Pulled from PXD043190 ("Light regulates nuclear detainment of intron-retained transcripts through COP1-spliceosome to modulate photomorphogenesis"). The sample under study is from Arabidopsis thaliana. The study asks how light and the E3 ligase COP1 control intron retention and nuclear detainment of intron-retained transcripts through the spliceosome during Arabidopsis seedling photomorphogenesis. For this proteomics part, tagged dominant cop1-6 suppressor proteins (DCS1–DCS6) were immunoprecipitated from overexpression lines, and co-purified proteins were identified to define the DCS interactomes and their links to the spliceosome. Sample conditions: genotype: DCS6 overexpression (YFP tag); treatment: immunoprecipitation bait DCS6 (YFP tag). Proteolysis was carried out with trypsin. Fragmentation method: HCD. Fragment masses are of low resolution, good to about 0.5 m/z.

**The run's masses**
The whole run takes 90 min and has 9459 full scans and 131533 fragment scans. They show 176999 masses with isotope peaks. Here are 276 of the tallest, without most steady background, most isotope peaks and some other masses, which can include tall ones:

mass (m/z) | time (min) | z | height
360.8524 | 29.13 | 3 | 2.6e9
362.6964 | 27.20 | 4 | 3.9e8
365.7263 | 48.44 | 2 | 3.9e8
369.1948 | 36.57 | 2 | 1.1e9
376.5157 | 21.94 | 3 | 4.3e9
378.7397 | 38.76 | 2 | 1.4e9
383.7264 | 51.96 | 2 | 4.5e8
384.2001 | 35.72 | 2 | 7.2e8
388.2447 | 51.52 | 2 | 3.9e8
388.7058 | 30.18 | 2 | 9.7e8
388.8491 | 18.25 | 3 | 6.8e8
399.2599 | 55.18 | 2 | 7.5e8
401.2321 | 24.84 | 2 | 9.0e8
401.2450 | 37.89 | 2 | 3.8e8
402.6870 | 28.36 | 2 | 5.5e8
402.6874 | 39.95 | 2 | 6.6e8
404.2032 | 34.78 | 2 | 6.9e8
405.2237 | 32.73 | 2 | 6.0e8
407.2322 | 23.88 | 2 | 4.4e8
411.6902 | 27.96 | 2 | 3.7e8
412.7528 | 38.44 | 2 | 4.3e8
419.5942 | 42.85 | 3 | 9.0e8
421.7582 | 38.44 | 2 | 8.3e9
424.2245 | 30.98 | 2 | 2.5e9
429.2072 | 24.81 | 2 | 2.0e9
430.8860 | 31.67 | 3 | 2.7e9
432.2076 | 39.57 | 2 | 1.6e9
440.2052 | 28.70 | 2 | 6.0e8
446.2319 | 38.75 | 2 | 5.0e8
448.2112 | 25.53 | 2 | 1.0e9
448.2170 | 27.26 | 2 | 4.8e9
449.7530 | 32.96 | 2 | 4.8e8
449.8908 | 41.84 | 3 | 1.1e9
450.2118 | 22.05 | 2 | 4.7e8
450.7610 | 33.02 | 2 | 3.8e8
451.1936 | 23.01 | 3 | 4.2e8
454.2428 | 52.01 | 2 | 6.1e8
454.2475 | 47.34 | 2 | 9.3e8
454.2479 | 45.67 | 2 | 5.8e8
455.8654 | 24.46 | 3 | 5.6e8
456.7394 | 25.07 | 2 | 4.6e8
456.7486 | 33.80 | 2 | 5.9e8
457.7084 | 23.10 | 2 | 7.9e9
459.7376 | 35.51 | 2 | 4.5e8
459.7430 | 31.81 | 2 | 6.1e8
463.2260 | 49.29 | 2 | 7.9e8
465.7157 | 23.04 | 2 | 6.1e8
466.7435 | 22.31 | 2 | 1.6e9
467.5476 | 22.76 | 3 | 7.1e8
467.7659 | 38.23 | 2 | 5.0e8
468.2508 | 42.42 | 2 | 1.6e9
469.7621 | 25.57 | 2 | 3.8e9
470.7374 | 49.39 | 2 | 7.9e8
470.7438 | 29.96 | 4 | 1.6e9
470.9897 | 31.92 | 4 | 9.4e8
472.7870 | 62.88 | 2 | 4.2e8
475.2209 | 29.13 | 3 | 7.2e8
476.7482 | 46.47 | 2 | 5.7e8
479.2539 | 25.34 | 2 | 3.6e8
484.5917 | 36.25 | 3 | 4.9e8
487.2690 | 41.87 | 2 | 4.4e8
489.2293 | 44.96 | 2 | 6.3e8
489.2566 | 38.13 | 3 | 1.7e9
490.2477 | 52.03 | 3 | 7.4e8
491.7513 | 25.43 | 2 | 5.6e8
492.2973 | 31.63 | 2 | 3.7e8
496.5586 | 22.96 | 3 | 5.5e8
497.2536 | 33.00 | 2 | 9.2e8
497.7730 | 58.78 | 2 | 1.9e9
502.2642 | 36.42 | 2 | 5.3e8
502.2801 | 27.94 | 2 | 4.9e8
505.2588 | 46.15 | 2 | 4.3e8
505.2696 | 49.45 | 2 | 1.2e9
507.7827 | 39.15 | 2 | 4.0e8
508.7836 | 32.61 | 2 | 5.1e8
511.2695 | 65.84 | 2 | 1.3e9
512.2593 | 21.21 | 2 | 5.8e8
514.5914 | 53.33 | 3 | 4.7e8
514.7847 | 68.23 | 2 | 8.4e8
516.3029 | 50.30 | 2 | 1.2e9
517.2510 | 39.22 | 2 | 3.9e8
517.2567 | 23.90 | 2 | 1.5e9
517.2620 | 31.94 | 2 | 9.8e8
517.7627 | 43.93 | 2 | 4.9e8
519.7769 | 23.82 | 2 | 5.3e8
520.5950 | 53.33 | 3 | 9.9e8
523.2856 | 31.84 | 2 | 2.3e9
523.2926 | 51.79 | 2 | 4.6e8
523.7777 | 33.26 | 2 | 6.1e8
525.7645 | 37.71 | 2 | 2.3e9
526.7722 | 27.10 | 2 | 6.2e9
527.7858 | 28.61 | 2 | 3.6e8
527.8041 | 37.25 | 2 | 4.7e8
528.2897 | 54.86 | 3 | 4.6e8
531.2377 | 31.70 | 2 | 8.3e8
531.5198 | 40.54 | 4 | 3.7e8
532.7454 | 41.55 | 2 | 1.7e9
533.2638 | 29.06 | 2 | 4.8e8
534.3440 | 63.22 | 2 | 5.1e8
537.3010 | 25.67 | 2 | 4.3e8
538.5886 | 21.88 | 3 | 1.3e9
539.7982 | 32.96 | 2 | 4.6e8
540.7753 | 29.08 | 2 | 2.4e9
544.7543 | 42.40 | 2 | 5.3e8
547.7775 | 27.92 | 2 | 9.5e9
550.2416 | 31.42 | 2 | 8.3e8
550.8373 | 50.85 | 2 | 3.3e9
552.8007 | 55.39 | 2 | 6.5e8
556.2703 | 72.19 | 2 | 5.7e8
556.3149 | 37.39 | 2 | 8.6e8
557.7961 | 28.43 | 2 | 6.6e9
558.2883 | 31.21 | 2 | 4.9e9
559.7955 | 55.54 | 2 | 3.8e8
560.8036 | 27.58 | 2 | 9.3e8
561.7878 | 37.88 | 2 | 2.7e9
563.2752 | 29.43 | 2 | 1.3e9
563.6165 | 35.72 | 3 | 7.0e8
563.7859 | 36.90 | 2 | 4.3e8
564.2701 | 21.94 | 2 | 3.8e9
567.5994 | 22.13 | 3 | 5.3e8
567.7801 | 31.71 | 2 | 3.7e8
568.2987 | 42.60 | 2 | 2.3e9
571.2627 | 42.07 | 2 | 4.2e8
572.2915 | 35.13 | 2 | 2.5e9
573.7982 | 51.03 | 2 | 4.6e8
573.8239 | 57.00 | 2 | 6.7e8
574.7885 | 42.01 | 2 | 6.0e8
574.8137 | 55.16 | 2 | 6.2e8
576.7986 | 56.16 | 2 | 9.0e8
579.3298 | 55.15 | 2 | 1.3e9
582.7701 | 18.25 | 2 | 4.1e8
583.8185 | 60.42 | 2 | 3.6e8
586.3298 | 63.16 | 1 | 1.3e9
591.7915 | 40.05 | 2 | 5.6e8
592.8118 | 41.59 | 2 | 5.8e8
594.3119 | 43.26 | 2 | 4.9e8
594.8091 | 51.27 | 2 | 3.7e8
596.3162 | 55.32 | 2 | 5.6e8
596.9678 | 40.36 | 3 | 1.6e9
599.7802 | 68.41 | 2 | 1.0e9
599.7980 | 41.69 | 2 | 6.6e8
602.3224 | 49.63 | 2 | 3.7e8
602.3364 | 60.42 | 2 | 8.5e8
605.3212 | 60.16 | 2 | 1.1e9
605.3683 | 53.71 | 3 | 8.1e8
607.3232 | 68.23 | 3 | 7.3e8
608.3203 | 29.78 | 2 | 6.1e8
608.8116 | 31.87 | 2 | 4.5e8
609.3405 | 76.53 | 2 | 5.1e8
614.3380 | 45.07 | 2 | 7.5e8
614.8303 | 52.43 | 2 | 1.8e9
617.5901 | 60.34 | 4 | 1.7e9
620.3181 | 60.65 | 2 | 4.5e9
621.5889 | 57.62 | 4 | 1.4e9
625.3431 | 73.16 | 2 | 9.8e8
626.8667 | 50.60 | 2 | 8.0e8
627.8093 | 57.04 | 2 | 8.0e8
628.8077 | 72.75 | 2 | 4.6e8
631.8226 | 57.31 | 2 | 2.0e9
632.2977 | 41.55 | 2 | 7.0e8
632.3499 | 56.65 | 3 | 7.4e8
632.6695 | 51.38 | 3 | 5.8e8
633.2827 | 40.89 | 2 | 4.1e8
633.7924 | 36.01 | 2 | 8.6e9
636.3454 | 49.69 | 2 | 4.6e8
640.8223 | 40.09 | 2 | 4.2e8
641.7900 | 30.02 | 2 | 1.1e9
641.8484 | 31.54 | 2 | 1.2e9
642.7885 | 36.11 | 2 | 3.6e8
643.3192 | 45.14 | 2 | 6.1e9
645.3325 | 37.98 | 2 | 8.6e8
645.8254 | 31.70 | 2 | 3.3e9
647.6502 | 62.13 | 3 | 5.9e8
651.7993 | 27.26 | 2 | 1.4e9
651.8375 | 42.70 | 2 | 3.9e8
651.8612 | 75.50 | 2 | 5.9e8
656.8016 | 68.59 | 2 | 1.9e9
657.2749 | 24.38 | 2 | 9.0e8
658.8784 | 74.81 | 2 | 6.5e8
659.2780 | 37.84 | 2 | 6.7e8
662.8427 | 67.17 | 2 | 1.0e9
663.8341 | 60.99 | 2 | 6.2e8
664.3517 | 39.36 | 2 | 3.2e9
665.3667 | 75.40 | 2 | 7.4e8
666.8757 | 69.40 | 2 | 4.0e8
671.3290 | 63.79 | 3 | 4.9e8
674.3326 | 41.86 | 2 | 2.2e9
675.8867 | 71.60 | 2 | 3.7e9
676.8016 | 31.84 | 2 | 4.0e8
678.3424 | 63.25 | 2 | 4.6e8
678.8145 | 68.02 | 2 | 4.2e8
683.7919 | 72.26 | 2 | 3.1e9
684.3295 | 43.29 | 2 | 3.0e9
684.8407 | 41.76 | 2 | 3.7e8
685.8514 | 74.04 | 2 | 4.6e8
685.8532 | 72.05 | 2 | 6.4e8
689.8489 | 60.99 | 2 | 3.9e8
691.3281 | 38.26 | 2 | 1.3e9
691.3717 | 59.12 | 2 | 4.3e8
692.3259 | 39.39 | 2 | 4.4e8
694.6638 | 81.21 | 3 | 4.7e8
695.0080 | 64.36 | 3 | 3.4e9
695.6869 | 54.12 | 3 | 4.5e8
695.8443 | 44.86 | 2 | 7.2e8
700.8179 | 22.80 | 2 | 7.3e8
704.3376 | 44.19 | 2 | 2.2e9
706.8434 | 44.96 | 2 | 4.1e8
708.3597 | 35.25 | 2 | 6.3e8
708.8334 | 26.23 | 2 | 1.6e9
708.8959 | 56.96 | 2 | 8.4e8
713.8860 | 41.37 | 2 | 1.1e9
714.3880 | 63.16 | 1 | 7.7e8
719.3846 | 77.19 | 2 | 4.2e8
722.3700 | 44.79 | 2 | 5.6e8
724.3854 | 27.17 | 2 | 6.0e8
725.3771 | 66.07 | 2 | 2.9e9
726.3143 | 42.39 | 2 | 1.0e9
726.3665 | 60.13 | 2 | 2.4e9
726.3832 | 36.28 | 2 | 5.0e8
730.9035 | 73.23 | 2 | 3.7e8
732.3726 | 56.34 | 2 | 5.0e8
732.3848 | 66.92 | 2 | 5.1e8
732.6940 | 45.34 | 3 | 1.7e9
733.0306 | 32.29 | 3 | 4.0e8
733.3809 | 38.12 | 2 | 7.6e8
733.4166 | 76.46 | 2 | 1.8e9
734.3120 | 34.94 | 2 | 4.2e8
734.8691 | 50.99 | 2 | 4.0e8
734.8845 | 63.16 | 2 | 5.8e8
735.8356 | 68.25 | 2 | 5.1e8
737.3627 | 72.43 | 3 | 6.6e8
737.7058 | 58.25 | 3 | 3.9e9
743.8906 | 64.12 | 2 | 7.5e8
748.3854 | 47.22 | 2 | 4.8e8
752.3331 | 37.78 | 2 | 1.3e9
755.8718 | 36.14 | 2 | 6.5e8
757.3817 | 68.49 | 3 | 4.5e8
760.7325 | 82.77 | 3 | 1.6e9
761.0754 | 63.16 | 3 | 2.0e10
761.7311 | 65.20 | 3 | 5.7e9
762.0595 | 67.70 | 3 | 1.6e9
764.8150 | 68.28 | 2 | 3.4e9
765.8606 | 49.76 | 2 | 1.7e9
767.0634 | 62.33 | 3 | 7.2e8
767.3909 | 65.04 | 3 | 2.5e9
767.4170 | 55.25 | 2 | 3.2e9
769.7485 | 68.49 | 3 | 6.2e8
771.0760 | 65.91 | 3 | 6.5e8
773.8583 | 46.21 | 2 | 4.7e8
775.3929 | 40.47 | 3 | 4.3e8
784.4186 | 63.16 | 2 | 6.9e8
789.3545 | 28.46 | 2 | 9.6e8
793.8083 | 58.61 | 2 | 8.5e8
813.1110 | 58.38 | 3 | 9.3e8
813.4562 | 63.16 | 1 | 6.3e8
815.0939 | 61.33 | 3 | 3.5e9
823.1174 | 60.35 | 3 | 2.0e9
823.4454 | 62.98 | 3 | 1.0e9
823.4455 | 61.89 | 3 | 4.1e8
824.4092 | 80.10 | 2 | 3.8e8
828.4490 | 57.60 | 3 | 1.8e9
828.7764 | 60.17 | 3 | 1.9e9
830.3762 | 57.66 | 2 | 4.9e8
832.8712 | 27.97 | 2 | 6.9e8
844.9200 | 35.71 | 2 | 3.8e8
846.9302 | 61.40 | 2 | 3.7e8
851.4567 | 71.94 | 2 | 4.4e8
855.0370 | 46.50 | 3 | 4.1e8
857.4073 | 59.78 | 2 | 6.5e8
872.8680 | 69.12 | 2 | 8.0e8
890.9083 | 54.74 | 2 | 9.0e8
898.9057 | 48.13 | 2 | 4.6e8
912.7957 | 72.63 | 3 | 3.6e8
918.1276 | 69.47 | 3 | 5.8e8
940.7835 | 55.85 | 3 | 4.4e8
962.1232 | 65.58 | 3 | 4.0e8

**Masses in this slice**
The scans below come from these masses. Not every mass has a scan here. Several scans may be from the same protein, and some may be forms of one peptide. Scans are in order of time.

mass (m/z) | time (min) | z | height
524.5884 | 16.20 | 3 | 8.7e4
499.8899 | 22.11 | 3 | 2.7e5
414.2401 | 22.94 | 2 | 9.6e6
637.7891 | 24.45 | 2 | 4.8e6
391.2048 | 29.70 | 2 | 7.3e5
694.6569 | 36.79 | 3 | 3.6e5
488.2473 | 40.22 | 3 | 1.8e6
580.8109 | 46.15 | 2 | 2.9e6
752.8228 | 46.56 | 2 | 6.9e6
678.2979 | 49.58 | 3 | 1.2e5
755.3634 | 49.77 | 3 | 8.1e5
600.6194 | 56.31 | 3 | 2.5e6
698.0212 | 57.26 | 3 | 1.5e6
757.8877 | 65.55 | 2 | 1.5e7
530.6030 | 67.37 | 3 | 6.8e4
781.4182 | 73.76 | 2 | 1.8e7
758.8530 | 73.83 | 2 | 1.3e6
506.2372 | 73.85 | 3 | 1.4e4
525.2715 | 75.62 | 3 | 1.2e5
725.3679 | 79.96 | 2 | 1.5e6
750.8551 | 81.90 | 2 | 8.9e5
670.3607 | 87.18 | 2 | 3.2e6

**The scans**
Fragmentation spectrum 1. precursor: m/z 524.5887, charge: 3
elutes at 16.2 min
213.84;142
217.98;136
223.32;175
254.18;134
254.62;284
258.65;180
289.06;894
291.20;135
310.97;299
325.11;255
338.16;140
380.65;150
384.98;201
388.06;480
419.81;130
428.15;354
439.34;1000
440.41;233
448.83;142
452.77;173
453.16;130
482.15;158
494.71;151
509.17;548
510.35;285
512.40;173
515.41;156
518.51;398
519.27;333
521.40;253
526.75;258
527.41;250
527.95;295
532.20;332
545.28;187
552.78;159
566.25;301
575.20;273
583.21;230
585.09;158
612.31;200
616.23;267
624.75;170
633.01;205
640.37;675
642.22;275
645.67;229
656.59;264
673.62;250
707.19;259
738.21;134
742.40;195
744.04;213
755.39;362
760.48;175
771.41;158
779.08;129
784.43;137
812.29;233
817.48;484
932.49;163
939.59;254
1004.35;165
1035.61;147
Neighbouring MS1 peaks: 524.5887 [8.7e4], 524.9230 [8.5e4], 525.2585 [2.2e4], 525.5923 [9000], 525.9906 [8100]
Suggested sequence: RPANSNN[Deamidated]GSGNNVAAK - probable
From: hypothetical protein (AT9943_LOCUS8433, A0A7G2EF98)
Assignments:
b(2) 254.18
y(3) 289.06
b(3) 325.11
y(8)^2+ 380.65
y(4) 388.06
b(4) 439.34
b(4) isotope 440.41
y(6) 616.23
b(6) 640.37
b(7) 755.39
y(8) 760.48
b(8) 812.29
y(9) 817.48
y(10) 932.49

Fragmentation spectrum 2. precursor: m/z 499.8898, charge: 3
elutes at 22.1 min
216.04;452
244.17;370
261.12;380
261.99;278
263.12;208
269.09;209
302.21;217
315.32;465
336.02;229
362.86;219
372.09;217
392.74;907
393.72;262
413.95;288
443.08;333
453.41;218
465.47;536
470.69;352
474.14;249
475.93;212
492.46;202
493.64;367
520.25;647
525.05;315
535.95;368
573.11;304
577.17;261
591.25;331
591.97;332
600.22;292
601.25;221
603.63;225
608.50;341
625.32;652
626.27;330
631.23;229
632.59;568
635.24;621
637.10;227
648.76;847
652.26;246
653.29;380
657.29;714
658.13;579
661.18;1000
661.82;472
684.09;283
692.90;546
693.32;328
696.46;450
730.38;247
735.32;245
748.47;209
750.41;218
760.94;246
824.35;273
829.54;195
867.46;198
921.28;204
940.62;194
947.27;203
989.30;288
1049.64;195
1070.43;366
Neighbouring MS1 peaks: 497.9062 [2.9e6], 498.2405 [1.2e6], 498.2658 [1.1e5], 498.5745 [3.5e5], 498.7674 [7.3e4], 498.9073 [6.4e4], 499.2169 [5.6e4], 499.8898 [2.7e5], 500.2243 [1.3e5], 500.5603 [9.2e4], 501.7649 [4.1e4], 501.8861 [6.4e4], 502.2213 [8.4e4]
Suggested sequence: IANEMDKGM[Oxidation]ETDK - probable
From: UPF0496 protein At3g28290 (At3g28290, P0DI78)
Assignments:
y(8)^2+ 470.69
y(4)-H2O 474.14
y(4) 492.46
y(9)^2+ 535.95
y(10)^2+ 600.22
y(11)^2+ 657.29
y(12)^2+ 692.90
y(6) 696.46
y(7) 824.35
y(9) 1070.43

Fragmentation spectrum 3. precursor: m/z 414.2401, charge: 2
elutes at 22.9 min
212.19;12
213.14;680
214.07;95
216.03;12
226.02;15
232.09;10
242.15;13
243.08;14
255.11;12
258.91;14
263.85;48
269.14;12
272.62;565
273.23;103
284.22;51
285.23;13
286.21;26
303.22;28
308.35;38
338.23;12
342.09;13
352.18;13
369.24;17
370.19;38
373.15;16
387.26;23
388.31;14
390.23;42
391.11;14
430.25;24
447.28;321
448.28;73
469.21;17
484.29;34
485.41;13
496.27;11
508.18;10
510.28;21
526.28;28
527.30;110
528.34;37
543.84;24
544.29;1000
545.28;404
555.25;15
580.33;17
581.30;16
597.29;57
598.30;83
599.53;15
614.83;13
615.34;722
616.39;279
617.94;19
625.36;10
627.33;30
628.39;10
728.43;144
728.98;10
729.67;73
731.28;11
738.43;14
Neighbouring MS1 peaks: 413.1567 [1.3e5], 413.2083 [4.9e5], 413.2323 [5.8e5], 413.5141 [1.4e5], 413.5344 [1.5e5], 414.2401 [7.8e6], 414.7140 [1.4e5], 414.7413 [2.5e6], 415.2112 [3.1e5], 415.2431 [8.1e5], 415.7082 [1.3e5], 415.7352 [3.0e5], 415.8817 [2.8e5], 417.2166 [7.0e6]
Suggested sequence: VLAPGSQR - confident
From: 3-ketoacyl-CoA thiolase 2, peroxisomal (PED1, Q56WD9) (or a close relative)
Assignments:
b(2) 213.14
y(5)^2+ 272.62
b(3) 284.22
y(2)-NH3 286.21
y(2) 303.22
y(6)^2+ 308.35
y(3) 390.23
y(3) isotope 391.11
y(4)-NH3 430.25
y(4) 447.28
y(4) isotope 448.28
y(5)-H2O 526.28
y(5)-NH3 527.30
y(5)-NH3 isotope 528.34
y(5) 544.29
y(5) isotope 545.28
y(6)-H2O 597.29
y(6)-NH3 598.30
y(6) 615.34
y(6) isotope 616.39
y(7) 728.43

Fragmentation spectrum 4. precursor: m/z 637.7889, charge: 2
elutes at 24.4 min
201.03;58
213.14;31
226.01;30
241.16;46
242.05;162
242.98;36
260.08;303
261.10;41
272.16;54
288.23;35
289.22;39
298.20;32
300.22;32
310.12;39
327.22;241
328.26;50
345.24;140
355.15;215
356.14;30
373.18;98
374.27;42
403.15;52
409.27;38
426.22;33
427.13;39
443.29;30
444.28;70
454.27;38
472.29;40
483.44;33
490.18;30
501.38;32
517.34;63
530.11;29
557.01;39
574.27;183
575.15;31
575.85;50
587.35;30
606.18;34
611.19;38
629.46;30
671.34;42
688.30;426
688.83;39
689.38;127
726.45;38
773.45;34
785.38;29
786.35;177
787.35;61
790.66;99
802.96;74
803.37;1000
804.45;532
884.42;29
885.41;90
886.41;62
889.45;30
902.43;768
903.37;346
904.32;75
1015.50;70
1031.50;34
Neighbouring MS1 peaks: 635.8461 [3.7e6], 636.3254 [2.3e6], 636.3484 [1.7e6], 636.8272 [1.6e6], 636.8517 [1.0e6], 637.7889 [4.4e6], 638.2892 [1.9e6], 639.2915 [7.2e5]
Suggested sequence: GDSLVDNGNNNR - confident
From: hypothetical protein (AT9943_LOCUS2847, A0A7G2DZ50) (or a close relative)
Assignments:
b(3)-H2O 242.05
b(3) 260.08
y(2)-NH3 272.16
y(2) 289.22
b(4)-H2O 355.15
b(4)-H2O isotope 356.14
b(4) 373.18
y(3) 403.15
a(5) 444.28
b(5)-H2O 454.27
b(5) 472.29
y(4) 517.34
y(5) 574.27
y(5) isotope 575.15
b(6) 587.35
y(6)-NH3 671.34
y(6) 688.30
y(7)-H2O 785.38
y(7)-NH3 786.35
y(7)-NH3 isotope 787.35
y(7) 803.37
y(7) isotope 804.45
y(8)-H2O 884.42
y(8)-NH3 885.41
y(8)-NH3 isotope 886.41
y(8) 902.43
y(8) isotope 903.37
y(9) 1015.50

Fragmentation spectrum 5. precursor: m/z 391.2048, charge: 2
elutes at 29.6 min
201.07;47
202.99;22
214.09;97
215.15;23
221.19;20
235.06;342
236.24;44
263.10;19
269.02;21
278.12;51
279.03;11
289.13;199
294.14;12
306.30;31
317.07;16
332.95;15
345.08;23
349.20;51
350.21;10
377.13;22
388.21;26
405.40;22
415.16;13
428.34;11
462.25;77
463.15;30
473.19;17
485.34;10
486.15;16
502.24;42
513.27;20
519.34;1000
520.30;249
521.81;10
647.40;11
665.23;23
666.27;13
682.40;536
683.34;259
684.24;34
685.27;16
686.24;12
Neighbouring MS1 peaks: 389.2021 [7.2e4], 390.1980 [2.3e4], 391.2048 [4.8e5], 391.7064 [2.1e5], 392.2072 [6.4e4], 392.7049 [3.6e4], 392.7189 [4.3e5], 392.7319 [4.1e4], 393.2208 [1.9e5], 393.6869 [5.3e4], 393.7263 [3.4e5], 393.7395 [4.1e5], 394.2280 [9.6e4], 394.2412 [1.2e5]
Suggested sequence: VYGGVMR - confident
From: LYR motif-containing protein At3g19508 (At3g19508, Q1G3M2)
Assignments:
a(2) 235.06
y(2)-NH3 289.13
y(2) 306.30
a(4) 349.20
b(4) 377.13
y(3)-NH3 388.21
y(3) 405.40
y(4) 462.25
y(4) isotope 463.15
y(5)-NH3 502.24
y(5) 519.34
y(5) isotope 520.30
y(6) 682.40
y(6) isotope 683.34

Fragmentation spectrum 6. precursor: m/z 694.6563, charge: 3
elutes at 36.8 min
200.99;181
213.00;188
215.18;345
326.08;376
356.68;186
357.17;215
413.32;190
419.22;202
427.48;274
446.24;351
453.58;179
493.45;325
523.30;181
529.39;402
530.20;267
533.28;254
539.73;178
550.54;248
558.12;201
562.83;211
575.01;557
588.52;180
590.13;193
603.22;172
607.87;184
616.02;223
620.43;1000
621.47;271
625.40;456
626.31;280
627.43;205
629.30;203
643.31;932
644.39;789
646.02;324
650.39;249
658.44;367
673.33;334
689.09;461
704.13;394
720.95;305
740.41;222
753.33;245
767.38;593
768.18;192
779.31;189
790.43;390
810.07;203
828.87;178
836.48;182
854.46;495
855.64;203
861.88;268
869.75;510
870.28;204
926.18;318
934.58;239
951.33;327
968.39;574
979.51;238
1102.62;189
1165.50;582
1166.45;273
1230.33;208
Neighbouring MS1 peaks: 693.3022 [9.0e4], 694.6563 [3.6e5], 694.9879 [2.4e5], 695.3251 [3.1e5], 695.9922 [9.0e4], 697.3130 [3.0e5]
Suggested sequence: [Acetyl]-ATEGKNPINM[Oxidation]NSM[Oxidation]SSSLAR - confident
From: Root phototropism protein 2 (RPT2, Q682S0)
Assignments:
b(2) 215.18
b(8)^2+ 427.48
y(4) 446.24
b(5) 529.39
y(5) 533.28
b(10)^2+ or y(10)^2+ 558.12
y(6) 620.43
y(6) isotope 621.47
b(6)-H2O 625.40
b(6) 643.31
b(12)^2+ 658.44
precursor-H2O^3+ 689.09
b(7) 740.41
y(7) 767.38
y(7) isotope 768.18
b(15)-H2O^2+ 810.07
b(8)-NH3 or y(8)-H2O 836.48
y(8) 854.46
y(8) isotope 855.64
y(16)^2+ 869.75
y(17)^2+ 934.58
y(9) 968.39

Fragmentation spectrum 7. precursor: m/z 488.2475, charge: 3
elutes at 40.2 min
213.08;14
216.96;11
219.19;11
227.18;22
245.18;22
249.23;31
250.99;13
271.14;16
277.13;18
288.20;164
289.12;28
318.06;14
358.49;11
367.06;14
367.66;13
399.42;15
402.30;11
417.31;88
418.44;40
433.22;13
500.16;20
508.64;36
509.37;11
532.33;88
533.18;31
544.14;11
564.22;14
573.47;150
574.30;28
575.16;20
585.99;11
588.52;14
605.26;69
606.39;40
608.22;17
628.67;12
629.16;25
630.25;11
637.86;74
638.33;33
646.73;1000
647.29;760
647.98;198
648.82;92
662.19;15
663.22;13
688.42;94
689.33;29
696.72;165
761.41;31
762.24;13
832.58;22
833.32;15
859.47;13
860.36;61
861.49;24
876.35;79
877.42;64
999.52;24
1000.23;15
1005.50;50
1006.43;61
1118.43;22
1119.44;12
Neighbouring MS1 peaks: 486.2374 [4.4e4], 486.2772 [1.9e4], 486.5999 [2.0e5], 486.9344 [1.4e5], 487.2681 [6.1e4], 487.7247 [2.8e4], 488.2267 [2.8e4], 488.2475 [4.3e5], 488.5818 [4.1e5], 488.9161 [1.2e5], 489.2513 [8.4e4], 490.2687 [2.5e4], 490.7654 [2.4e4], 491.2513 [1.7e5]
Suggested sequence: AVFERGDGVDELR - confident
From: 3-ketoacyl-CoA thiolase 2, peroxisomal (PED1, Q56WD9)
Assignments:
y(2) 288.20
y(3) 417.31
y(4) 532.33
y(4) isotope 533.18
y(10)^2+ 573.47
y(11)-H2O^2+ 637.86
y(11)^2+ 646.73
y(6) 688.42
y(6) isotope 689.33
y(12)^2+ 696.72
b(8) 832.58
y(8) 860.36
y(8) isotope 861.49
y(9)-NH3 999.52

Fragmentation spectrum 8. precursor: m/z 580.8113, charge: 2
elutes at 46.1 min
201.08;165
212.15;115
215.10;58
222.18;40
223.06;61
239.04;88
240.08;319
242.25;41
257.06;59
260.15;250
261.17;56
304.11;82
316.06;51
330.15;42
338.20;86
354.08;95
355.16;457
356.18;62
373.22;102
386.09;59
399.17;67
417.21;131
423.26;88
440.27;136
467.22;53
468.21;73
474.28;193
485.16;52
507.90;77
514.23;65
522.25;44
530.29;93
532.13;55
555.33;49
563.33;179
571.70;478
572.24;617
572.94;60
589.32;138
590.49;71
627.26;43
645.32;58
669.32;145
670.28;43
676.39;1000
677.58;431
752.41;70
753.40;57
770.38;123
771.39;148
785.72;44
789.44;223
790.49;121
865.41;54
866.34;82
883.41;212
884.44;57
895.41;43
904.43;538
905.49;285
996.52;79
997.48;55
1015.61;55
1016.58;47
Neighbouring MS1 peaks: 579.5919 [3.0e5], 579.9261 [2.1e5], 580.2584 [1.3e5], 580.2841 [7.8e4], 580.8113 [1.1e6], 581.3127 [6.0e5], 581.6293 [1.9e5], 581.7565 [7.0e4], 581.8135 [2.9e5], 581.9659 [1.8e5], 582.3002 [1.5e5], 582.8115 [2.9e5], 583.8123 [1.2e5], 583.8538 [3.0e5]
Suggested sequence: QQDISDTLLK - confident
From: Vacuolar protein sorting-associated protein 51 homolog (VPS51, Q0WQ75)
Assignments:
b(2)-H2O 239.04
b(2)-NH3 240.08
b(2) 257.06
y(2) 260.15
b(3)-H2O 354.08
y(3)-H2O or b(3)-NH3 355.16
y(3) 373.22
b(4)-H2O 467.22
b(4)-NH3 468.21
y(4) 474.28
b(4) 485.16
precursor-H2O^2+ 571.70
y(5) 589.32
y(5) isotope 590.49
b(6)-H2O 669.32
y(6) 676.39
y(6) isotope 677.58
b(7)-H2O 770.38
y(7)-H2O 771.39
y(7) 789.44
y(7) isotope 790.49
b(8)-H2O 883.41
y(8) 904.43
y(8) isotope 905.49
b(9)-H2O 996.52

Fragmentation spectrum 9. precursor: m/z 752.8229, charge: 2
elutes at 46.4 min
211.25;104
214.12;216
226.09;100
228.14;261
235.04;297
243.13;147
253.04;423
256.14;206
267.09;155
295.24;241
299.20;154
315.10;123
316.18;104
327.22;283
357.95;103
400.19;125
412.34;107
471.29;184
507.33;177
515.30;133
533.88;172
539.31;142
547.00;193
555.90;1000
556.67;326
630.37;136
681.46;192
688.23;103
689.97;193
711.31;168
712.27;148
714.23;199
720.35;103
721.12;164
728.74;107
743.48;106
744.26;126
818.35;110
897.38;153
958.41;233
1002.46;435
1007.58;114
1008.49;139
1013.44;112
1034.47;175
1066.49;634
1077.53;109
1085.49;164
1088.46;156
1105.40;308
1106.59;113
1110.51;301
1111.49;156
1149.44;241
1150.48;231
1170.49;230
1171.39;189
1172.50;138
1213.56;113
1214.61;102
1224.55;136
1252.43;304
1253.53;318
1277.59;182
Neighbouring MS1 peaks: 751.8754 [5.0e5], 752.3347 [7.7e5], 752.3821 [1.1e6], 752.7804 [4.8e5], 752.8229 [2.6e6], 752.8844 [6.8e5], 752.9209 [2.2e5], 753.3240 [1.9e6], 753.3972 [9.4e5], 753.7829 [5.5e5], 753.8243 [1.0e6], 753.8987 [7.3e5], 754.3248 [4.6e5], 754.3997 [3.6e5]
Suggested sequence: INQDTDRDFFM[Oxidation]S - confident
From: ATP-dependent Clp protease proteolytic subunit 5, chloroplastic (CLPP5, Q9S834)
Assignments:
b(2) 228.14
y(2)-H2O 235.04
y(2) 253.04
y(3) 400.19
b(4) 471.29
y(6) 818.35
b(8) 958.41
y(8) 1034.47
b(9)-NH3 1088.46
b(9) 1105.40
b(9) isotope 1106.59
y(9) 1149.44
a(10) 1224.55
b(10) 1252.43
y(10) 1277.59

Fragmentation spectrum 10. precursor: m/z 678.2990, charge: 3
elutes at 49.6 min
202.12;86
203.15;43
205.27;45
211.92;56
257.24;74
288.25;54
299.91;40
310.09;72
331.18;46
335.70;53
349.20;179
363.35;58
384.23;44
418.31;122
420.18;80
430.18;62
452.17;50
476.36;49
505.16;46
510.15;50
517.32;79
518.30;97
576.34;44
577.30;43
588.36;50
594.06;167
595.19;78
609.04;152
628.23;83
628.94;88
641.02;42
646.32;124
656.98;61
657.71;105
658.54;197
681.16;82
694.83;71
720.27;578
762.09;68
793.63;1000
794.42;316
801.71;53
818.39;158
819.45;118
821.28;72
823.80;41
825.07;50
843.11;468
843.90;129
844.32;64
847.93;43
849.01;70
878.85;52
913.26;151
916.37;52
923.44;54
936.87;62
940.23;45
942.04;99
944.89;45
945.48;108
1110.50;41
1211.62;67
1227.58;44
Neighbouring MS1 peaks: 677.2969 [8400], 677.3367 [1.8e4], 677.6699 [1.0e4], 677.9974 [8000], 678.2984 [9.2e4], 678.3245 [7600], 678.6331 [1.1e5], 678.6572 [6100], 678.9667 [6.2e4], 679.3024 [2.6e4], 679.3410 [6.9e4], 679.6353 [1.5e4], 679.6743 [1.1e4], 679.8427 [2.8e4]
Suggested sequence: SGGM[Oxidation]VFGRDEYGDEVGWR - confident
From: Uncharacterized protein (At2g15020, A0A5S9WY75)
Assignments:
b(3) 202.12
b(4)-H2O 331.18
b(4) 349.20
y(3) 418.31
a(5) 420.18
b(5)-H2O 430.18
y(4) 517.32
y(5) 646.32
y(12)^2+ 720.27
y(13)^2+ 793.63
y(7) 818.39
y(14)^2+ 843.11
y(15)^2+ 916.37
b(9) 923.44
y(16)^2+ 944.89
y(9) 1110.50

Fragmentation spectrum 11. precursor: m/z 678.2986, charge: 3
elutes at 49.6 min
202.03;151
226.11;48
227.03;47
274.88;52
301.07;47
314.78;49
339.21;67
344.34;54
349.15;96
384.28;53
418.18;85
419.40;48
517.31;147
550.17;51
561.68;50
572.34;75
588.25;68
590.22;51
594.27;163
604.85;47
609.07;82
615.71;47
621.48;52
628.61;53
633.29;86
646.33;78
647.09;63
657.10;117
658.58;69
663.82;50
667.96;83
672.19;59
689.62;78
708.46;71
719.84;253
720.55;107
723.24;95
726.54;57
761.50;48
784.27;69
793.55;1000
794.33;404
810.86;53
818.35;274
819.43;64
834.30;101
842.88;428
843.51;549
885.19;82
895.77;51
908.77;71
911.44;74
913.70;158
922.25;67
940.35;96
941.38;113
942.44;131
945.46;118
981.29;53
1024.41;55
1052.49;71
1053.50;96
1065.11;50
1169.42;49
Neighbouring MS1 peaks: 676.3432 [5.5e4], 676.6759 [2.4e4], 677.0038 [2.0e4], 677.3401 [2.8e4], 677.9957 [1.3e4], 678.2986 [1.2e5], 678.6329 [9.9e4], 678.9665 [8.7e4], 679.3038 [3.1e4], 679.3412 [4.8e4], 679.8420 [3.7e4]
The same precursor as scan 10 and at about the same time. The peaks in common include that scan's b(4), y(3), y(4), y(5), y(7), y(12)^2+, y(13)^2+ and y(14)^2+.
Suggested sequence: SGGM[Oxidation]VFGRDEYGDEVGWR - confident
From: Uncharacterized protein (At2g15020, A0A5S9WY75)
Assignments:
b(3) 202.03
b(4) 349.15
y(3) 418.18
y(4) 517.31
y(5) 646.33
y(12)^2+ 719.84
y(13)^2+ 793.55
y(7) 818.35
y(7) isotope 819.43
y(14)^2+ 842.88
b(10) 1052.49

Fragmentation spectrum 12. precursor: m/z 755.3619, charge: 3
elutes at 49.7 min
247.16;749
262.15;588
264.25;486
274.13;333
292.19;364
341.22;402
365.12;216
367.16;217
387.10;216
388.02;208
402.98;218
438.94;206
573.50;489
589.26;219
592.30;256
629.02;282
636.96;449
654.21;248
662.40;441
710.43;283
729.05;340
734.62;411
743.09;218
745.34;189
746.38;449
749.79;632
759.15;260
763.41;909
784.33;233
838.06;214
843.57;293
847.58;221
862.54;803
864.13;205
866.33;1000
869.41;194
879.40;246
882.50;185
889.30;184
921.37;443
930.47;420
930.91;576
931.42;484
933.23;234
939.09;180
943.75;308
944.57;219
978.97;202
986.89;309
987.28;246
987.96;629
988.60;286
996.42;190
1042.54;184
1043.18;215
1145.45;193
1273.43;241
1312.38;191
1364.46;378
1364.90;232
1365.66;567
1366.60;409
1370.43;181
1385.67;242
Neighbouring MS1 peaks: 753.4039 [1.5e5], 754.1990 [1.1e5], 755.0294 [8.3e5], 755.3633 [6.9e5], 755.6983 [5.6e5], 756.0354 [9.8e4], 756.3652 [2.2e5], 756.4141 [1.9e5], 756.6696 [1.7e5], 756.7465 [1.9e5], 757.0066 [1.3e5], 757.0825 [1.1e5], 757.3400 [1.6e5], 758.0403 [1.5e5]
Suggested sequence: QYIEGATHPEYIVTADDVDK - probable
From: Uncharacterized protein (At3g03560, F4J152)
Assignments:
y(2) 262.15
a(2) 264.25
b(2)-H2O 274.13
b(2) 292.19
y(6) or b(6) 662.40
b(7)-H2O or y(7)-H2O 745.34
b(7)-NH3 or y(7)-NH3 746.38
precursor-H2O^3+ 749.79
y(7) or b(7) 763.41
y(8) 862.54
y(16)^2+ 866.33
b(8)-H2O 882.50
y(17)^2+ 930.91
y(18)^2+ 986.89
b(12)-NH3 1385.67

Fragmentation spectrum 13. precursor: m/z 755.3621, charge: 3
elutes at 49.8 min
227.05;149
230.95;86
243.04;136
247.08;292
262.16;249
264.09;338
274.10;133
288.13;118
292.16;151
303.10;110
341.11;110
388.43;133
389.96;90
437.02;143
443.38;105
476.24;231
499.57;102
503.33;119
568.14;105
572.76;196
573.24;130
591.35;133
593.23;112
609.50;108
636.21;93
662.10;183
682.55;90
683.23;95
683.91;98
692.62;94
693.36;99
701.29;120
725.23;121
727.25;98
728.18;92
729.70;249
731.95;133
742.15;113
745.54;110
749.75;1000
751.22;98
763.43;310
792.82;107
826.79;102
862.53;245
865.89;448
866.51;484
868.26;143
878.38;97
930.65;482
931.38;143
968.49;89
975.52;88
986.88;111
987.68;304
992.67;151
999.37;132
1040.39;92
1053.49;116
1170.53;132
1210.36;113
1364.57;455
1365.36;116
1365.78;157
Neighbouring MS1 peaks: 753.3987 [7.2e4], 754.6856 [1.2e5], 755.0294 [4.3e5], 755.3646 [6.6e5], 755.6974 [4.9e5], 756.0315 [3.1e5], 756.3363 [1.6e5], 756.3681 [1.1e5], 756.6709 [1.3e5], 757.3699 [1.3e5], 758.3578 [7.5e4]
The same precursor as scan 12 and at about the same time. Shared peaks include that scan's b(2), y(2), y(8), y(16)^2+, y(17)^2+ and y(18)^2+.
Suggested sequence: QYIEGATHPEYIVTADDVDK - confident
From: Uncharacterized protein (At3g03560, F4J152)
Assignments:
y(2) 262.16
a(2) 264.09
b(2)-H2O 274.10
b(2) 292.16
y(4) 476.24
b(9)^2+ 499.57
y(5)-H2O or b(5)-H2O 573.24
y(5) or b(5) 591.35
y(6) or b(6) 662.10
y(12)^2+ 683.23
precursor-H2O^3+ 749.75
y(13)^2+ or b(13)^2+ 751.22
y(7) or b(7) 763.43
y(8) 862.53
y(16)^2+ 865.89
y(17)^2+ 930.65
y(9) 975.52
y(18)^2+ 986.88
y(12) 1364.57

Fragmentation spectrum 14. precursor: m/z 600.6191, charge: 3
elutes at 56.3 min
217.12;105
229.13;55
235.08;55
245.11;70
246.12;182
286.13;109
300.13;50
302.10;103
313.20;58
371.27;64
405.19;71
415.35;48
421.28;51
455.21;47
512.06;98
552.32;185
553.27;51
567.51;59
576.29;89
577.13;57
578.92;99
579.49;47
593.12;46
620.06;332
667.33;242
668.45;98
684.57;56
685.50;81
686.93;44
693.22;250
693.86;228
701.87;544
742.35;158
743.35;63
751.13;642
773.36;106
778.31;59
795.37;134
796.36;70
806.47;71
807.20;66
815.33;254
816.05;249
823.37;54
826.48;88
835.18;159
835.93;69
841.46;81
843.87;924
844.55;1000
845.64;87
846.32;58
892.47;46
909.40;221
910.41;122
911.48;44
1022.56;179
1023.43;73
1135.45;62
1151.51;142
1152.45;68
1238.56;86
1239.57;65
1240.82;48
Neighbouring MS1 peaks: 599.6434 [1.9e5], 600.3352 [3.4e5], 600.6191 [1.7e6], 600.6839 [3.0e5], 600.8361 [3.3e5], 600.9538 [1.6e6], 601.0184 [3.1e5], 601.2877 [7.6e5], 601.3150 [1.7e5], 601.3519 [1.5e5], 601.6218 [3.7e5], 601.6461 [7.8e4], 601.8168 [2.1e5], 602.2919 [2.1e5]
Suggested sequence: LGEDFSELNKDFTER - confident
From: hypothetical protein (AT9943_LOCUS8433, A0A7G2EF98)
Assignments:
y(2)-H2O 286.13
b(3) 300.13
y(3) 405.19
y(7)^2+ 455.21
y(8)^2+ 512.06
y(4) 552.32
y(4) isotope 553.27
y(9)^2+ 576.29
y(10)^2+ 620.06
y(5) 667.33
y(5) isotope 668.45
y(11)^2+ 693.22
y(12)^2+ 751.13
b(7) 778.31
y(6) 795.37
y(6) isotope 796.36
y(13)-H2O^2+ 806.47
y(13)^2+ 815.33
y(14)^2+ 843.87
y(7) 909.40
y(7) isotope 910.41
y(8) 1022.56
y(8) isotope 1023.43
y(9) 1151.51
y(9) isotope 1152.45
y(10) 1238.56
y(10) isotope 1239.57

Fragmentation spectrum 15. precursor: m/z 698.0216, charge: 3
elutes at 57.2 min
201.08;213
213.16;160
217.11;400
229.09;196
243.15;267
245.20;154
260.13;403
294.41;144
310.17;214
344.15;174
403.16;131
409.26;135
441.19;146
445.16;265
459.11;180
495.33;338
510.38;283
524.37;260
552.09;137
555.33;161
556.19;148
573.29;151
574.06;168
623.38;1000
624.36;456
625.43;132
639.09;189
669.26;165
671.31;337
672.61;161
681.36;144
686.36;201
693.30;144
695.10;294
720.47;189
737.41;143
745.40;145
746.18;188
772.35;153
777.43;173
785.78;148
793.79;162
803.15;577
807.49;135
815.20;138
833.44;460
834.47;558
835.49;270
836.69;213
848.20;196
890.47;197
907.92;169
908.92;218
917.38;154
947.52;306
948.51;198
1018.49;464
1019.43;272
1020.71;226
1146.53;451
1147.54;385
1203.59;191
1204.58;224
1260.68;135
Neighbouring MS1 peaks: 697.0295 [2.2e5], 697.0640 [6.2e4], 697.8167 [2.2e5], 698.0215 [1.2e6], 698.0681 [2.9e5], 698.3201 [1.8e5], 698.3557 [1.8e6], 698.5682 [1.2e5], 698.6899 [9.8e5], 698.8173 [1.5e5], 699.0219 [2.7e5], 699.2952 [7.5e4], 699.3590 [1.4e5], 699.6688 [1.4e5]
Suggested sequence: IMIHQPLGGAQGGQTDIDIQ - confident
From: ATP-dependent Clp protease proteolytic subunit 5, chloroplastic (CLPP5, Q9S834)
Assignments:
a(2) 217.11
y(2)-NH3 243.15
b(2) 245.20
y(2) 260.13
b(4) 495.33
b(11)^2+ 574.06
b(5) 623.38
b(5) isotope 624.36
b(14)^2+ 695.10
b(6) 720.47
b(15)^2+ 745.40
b(16)^2+ 803.15
b(7) 833.44
b(8) 890.47
b(18)-H2O^2+ 907.92
b(18)^2+ 917.38
b(9) 947.52
b(9) isotope 948.51
b(10) 1018.49
b(10) isotope 1019.43
b(11) 1146.53
b(11) isotope 1147.54
b(12) 1203.59
b(13) 1260.68

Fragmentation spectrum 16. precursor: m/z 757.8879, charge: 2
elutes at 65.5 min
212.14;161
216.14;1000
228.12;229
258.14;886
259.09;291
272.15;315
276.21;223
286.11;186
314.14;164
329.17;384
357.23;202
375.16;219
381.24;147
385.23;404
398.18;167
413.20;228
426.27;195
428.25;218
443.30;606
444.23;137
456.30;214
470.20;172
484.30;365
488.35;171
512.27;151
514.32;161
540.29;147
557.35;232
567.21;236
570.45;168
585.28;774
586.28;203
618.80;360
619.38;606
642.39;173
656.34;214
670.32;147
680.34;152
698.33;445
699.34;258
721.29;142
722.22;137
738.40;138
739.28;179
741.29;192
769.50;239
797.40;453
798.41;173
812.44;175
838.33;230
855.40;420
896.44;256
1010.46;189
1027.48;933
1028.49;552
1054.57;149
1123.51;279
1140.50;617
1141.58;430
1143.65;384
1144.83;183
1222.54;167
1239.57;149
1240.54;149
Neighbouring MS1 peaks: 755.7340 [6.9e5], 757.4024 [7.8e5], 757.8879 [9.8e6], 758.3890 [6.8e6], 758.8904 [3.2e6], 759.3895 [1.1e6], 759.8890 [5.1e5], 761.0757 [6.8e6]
Suggested sequence: TNLNPSEVGDIVVGT - confident
From: 3-ketoacyl-CoA thiolase 2, peroxisomal (PED1, Q56WD9)
Assignments:
b(2) 216.14
y(3)-H2O 258.14
y(3) 276.21
b(3) 329.17
y(4)-H2O 357.23
y(4) 375.16
b(4)-NH3 426.27
b(4) 443.30
b(4) isotope 444.23
y(5) 488.35
a(5) 512.27
b(5) 540.29
y(7)-H2O 642.39
b(7)-H2O 738.40
b(7)-NH3 739.28
b(8)-NH3 838.33
b(8) 855.40
b(10)-NH3 1010.46
b(10) 1027.48
b(10) isotope 1028.49
y(11)-H2O 1054.57
b(11)-NH3 1123.51
b(11) 1140.50
b(11) isotope 1141.58
b(12)-NH3 1222.54
b(12) 1239.57

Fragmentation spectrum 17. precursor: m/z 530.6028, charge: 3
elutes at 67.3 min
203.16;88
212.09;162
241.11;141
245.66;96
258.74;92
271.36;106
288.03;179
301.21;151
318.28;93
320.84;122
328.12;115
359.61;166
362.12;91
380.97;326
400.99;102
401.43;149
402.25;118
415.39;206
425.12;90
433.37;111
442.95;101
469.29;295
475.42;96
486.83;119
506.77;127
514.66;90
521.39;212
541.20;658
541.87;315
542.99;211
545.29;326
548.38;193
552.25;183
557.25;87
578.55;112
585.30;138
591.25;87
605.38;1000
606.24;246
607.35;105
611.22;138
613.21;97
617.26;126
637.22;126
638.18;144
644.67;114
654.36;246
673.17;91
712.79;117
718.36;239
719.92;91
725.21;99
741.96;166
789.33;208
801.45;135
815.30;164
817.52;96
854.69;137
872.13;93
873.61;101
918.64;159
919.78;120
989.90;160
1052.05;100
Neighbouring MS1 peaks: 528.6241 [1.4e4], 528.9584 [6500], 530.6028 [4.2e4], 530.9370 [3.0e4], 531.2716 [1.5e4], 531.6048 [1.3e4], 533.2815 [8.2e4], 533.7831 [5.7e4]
Suggested sequence: NAAASAADEALGM[Oxidation]ILR - confident
From: GTD-binding domain-containing protein (C24_LOCUS17864, A0A5S9XS04)
Assignments:
b(4) 328.12
y(3) or b(9)^2+ 401.43
b(5) 415.39
b(6)-NH3 469.29
y(4) 548.38
b(7) 557.25
y(5) 605.38
y(5) isotope 606.24
y(6) 718.36
y(7) 789.33
b(9) 801.45
y(8) 918.64

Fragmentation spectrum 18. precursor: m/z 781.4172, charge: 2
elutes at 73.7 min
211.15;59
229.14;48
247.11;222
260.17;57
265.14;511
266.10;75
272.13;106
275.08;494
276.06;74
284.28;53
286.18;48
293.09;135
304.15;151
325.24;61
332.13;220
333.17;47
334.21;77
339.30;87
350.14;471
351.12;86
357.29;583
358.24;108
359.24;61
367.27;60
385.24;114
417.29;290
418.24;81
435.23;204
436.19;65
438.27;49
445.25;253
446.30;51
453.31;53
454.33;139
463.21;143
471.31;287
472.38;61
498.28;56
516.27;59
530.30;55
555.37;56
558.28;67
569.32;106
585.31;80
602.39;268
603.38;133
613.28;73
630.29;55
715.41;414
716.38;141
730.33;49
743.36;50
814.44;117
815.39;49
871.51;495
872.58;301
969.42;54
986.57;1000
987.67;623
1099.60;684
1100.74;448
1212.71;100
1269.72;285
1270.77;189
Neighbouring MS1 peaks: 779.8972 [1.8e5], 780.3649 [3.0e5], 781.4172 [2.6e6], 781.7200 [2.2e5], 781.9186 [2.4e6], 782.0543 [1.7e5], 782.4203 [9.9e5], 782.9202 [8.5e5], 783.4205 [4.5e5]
Suggested sequence: EYGLIDGVIMNPLK - confident
From: ATP-dependent Clp protease proteolytic subunit 5, chloroplastic (CLPP5, Q9S834)
Assignments:
y(2) 260.17
a(2) 265.14
b(2)-H2O 275.08
b(2) 293.09
b(3)-H2O 332.13
y(3)-H2O 339.30
b(3) 350.14
b(3) isotope 351.12
y(3) 357.29
y(3) isotope 358.24
a(4) 435.23
b(4)-H2O 445.25
b(4)-H2O isotope 446.30
y(4)-H2O 453.31
y(4)-NH3 454.33
b(4) 463.21
y(4) 471.31
y(4) isotope 472.38
b(5)-H2O 558.28
y(5)-NH3 585.31
y(5) 602.39
y(5) isotope 603.38
y(6) 715.41
y(6) isotope 716.38
b(7)-H2O 730.33
y(7) 814.44
y(7) isotope 815.39
y(8) 871.51
y(8) isotope 872.58
y(9)-NH3 969.42
y(9) 986.57
y(9) isotope 987.67
y(10) 1099.60
y(10) isotope 1100.74
y(11) 1212.71
y(12) 1269.72
y(12) isotope 1270.77

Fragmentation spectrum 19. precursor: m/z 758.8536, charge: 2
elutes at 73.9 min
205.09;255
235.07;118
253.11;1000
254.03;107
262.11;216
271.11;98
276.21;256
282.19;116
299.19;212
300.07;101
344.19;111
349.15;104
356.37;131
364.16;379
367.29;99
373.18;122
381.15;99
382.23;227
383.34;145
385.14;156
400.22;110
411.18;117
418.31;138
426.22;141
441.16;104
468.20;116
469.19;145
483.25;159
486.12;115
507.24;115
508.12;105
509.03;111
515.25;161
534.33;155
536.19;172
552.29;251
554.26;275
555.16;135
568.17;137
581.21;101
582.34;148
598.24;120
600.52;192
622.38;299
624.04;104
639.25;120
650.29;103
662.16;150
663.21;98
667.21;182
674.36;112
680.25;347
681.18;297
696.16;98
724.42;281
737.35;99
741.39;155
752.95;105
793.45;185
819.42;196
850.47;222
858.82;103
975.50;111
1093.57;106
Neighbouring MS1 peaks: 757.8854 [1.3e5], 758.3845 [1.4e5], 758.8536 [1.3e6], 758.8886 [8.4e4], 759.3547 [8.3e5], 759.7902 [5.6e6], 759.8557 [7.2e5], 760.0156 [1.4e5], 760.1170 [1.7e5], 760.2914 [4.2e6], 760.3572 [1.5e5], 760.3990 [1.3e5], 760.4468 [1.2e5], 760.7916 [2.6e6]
Suggested sequence: AGFYDIGIGAGLESM[Oxidation] - confident
From: 3-ketoacyl-CoA thiolase 2, peroxisomal (PED1, Q56WD9) (or a close relative)
Assignments:
y(2) 253.11
b(3) 276.21
y(3)-H2O 364.16
y(3) 382.23
a(4) 411.18
y(5)-H2O 534.33
b(5)-H2O 536.19
y(5) 552.29
b(5) 554.26
b(5) isotope 555.16
y(7) 680.25
b(7) 724.42
y(8) 793.45
b(8)-H2O 819.42
y(9) 850.47

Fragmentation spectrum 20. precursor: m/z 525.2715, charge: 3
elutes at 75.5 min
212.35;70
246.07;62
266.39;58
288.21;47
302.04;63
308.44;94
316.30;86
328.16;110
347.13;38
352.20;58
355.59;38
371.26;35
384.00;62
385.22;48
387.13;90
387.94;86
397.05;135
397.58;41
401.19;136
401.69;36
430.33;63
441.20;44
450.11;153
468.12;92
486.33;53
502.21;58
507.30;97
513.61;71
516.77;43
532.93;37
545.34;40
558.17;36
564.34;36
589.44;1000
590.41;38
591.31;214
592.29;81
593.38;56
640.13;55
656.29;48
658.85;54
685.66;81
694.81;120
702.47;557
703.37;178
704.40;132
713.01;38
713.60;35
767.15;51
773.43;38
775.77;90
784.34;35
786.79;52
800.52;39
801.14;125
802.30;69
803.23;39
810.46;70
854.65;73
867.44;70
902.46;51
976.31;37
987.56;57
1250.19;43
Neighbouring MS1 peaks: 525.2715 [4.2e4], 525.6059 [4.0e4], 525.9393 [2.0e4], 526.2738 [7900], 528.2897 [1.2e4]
Compared with scan 17, the neutral mass is about 15.99 Da lighter. Shared peaks include scan 17's b(4) and b(9). Shifted by that mass: scan 17's y(5) to 589.44, y(6) to 702.47, y(7) to 773.43, y(8) to 902.46.
Suggested sequence: NAAASAADEALGMILR - confident
From: GTD-binding domain-containing protein (C24_LOCUS17864, A0A5S9XS04)
Assignments:
y(2) 288.21
b(4) 328.16
a(5) or y(7)^2+ 387.13
b(5)-H2O 397.05
y(3) or b(9)^2+ 401.19
b(6)-H2O 468.12
b(6) 486.33
y(5) 589.44
y(5) isotope 590.41
y(14)^2+ 694.81
y(6) 702.47
y(6) isotope 703.37
y(7) 773.43
b(9) 801.14
b(9) isotope 802.30
y(8) 902.46

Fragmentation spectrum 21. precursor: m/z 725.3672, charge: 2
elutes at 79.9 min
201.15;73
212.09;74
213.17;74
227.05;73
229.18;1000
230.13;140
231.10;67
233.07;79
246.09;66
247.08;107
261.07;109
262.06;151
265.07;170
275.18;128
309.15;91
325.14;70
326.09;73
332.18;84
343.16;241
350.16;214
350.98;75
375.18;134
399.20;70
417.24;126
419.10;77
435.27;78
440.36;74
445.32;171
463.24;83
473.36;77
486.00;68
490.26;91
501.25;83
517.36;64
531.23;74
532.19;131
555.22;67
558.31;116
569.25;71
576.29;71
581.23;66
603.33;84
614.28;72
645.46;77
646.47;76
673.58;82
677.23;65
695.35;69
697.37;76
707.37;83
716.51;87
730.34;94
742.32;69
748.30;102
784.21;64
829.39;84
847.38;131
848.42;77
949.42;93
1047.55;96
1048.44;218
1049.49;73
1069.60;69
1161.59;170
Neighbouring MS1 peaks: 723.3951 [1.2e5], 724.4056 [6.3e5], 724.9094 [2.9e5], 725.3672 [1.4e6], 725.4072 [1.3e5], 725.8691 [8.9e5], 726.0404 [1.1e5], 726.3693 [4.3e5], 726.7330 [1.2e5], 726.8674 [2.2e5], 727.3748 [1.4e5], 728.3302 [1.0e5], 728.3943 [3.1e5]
Against scan 18, this peptide measures about 112.10 Da lighter. Recurring here: that scan's b(3) and b(4). Moved by the same mass: scan 18's y(5) to 490.26 (y(4) here), y(6) to 603.33 (y(5) here).
Suggested sequence: EYGLIDGVIM[Oxidation]NPL - confident
From: ATP-dependent Clp protease proteolytic subunit 5, chloroplastic (CLPP5, Q9S834)
Assignments:
y(2)-NH3 212.09
y(2) 229.18
a(2) 265.07
b(2)-H2O 275.18
y(3)-H2O 325.14
y(3)-NH3 326.09
b(3)-H2O 332.18
y(3) 343.16
b(3) 350.16
a(4) 435.27
b(4)-H2O 445.32
b(4) 463.24
y(4) 490.26
b(5)-H2O 558.31
b(5) 576.29
y(5) 603.33
precursor-H2O^2+ 716.51
b(7)-H2O 730.34
y(7)-NH3 742.32
b(7) 748.30
b(8)-H2O 829.39
b(8) 847.38
b(8) isotope 848.42

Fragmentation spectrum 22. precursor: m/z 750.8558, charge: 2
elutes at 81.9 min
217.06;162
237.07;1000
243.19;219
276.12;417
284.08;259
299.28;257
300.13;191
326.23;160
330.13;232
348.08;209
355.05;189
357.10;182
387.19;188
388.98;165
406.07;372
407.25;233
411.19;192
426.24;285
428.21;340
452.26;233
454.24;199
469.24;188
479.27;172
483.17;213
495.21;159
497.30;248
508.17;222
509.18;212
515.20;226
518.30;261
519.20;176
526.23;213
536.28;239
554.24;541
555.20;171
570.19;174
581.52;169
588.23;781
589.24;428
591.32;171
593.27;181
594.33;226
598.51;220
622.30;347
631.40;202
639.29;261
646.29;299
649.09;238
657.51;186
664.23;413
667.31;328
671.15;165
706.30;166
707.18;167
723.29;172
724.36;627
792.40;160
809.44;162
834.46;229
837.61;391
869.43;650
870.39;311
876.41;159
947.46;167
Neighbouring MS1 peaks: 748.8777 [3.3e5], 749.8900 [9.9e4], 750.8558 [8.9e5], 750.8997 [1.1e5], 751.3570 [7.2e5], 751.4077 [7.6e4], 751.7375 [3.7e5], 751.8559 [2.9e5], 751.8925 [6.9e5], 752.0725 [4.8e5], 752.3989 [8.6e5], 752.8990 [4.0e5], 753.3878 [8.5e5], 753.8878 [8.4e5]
Compared with scan 19, the neutral mass is about 16.00 Da lighter. The peaks in common include scan 19's b(3), b(5) and b(7). Shifted by that mass: scan 19's y(2) to 237.07, y(5) to 536.28, y(7) to 664.23, y(9) to 834.46.
Suggested sequence: AGFYDIGIGAGLESM - confident
From: 3-ketoacyl-CoA thiolase 2, peroxisomal (PED1, Q56WD9) (or a close relative)
Assignments:
y(2) 237.07
b(3) 276.12
y(3)-H2O 348.08
a(4) 411.19
y(4) 479.27
a(5) 526.23
y(5) 536.28
b(5) 554.24
b(5) isotope 555.20
a(6) 639.29
y(7)-H2O 646.29
y(7) 664.23
b(6) 667.31
b(7)-H2O 706.30
b(7) 724.36
y(9) 834.46
b(9)-H2O 876.41
y(10) 947.46

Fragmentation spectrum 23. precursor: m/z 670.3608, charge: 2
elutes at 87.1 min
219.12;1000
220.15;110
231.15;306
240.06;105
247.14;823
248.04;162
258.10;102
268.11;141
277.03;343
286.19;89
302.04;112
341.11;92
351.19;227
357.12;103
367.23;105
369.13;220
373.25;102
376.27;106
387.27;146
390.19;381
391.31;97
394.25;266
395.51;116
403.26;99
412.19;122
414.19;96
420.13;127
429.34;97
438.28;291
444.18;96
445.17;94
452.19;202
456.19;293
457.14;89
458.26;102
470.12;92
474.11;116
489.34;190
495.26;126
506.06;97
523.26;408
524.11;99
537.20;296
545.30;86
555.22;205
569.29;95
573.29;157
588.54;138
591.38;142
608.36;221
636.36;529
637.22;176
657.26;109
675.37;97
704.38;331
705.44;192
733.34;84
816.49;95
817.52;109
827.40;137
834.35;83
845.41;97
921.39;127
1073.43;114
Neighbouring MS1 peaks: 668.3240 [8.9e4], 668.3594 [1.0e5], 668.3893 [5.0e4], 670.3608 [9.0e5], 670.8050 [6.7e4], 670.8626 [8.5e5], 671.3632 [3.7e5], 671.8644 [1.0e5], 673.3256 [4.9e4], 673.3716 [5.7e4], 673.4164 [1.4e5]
Suggested sequence: FVFELPTSTSVL - confident
From: NADH--cytochrome b5 reductase 1 (CBR1, Q9ZNT1)
Assignments:
a(2) 219.12
y(2) 231.15
b(2) 247.14
b(3)-H2O 376.27
b(3) 394.25
a(4) 495.26
b(4) 523.26
b(4) isotope 524.11
a(5) 608.36
b(5) 636.36
b(5) isotope 637.22
y(7) 704.38
y(7) isotope 705.44
b(6) 733.34
b(7)-H2O 816.49
y(8) 817.52
b(7) 834.35
b(8) 921.39

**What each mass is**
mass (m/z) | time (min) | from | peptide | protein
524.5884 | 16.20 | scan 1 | RPANSNN[Deamidated]GSGNNVAAK | hypothetical protein (A0A7G2EF98)
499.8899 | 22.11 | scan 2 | IANEMDKGM[Oxidation]ETDK | At3g28290
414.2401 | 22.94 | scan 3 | VLAPGSQR | PED1 (or a close relative)
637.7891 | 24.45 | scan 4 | GDSLVDNGNNNR | hypothetical protein (A0A7G2DZ50) (or a close relative)
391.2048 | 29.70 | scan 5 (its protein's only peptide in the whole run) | VYGGVMR | At3g19508 (rests on one peptide)
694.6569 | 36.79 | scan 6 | [Acetyl]-ATEGKNPINM[Oxidation]NSM[Oxidation]SSSLAR | RPT2
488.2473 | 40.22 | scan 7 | AVFERGDGVDELR | PED1
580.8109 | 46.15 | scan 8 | QQDISDTLLK | VPS51
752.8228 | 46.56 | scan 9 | INQDTDRDFFM[Oxidation]S | CLPP5
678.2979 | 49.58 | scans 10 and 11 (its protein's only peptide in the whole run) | SGGM[Oxidation]VFGRDEYGDEVGWR | Uncharacterized protein (A0A5S9WY75) (rests on one peptide)
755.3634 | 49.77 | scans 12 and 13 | QYIEGATHPEYIVTADDVDK | Uncharacterized protein (F4J152)
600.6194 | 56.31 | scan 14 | LGEDFSELNKDFTER | hypothetical protein (A0A7G2EF98)
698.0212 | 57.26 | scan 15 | IMIHQPLGGAQGGQTDIDIQ | CLPP5
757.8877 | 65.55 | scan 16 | TNLNPSEVGDIVVGT | PED1
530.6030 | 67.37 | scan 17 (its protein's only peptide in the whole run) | NAAASAADEALGM[Oxidation]ILR | GTD-binding domain-containing protein (A0A5S9XS04) (rests on one peptide)
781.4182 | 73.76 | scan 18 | EYGLIDGVIMNPLK | CLPP5
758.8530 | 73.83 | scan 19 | AGFYDIGIGAGLESM[Oxidation] | PED1 (or a close relative)
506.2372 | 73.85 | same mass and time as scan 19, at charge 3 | AGFYDIGIGAGLESM[Oxidation] | PED1 (or a close relative)
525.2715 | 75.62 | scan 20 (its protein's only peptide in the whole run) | NAAASAADEALGMILR | GTD-binding domain-containing protein (A0A5S9XS04) (rests on one peptide)
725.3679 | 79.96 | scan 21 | EYGLIDGVIM[Oxidation]NPL | CLPP5
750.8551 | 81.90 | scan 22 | AGFYDIGIGAGLESM | PED1 (or a close relative)
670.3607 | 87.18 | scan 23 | FVFELPTSTSVL | CBR1

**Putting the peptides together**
- Scans 1 and 14: 2 peptides of hypothetical protein (AT9943_LOCUS8433, A0A7G2EF98). These scans cover residues 378-392 and 489-504 of its 1652 residues.
- Scans 3, 7, 16, 19 and 22: 4 peptides of 3-ketoacyl-CoA thiolase 2, peroxisomal (PED1, Q56WD9). These scans cover residues 90-112, 154-168 and 434-446 of its 462 residues. 2 of the peptides could also come from a close relative.
- Scans 9, 15, 18 and 21: 4 peptides of ATP-dependent Clp protease proteolytic subunit 5, chloroplastic (CLPP5, Q9S834). These scans cover residues 215-234, 260-271 and 277-290 of its 298 residues.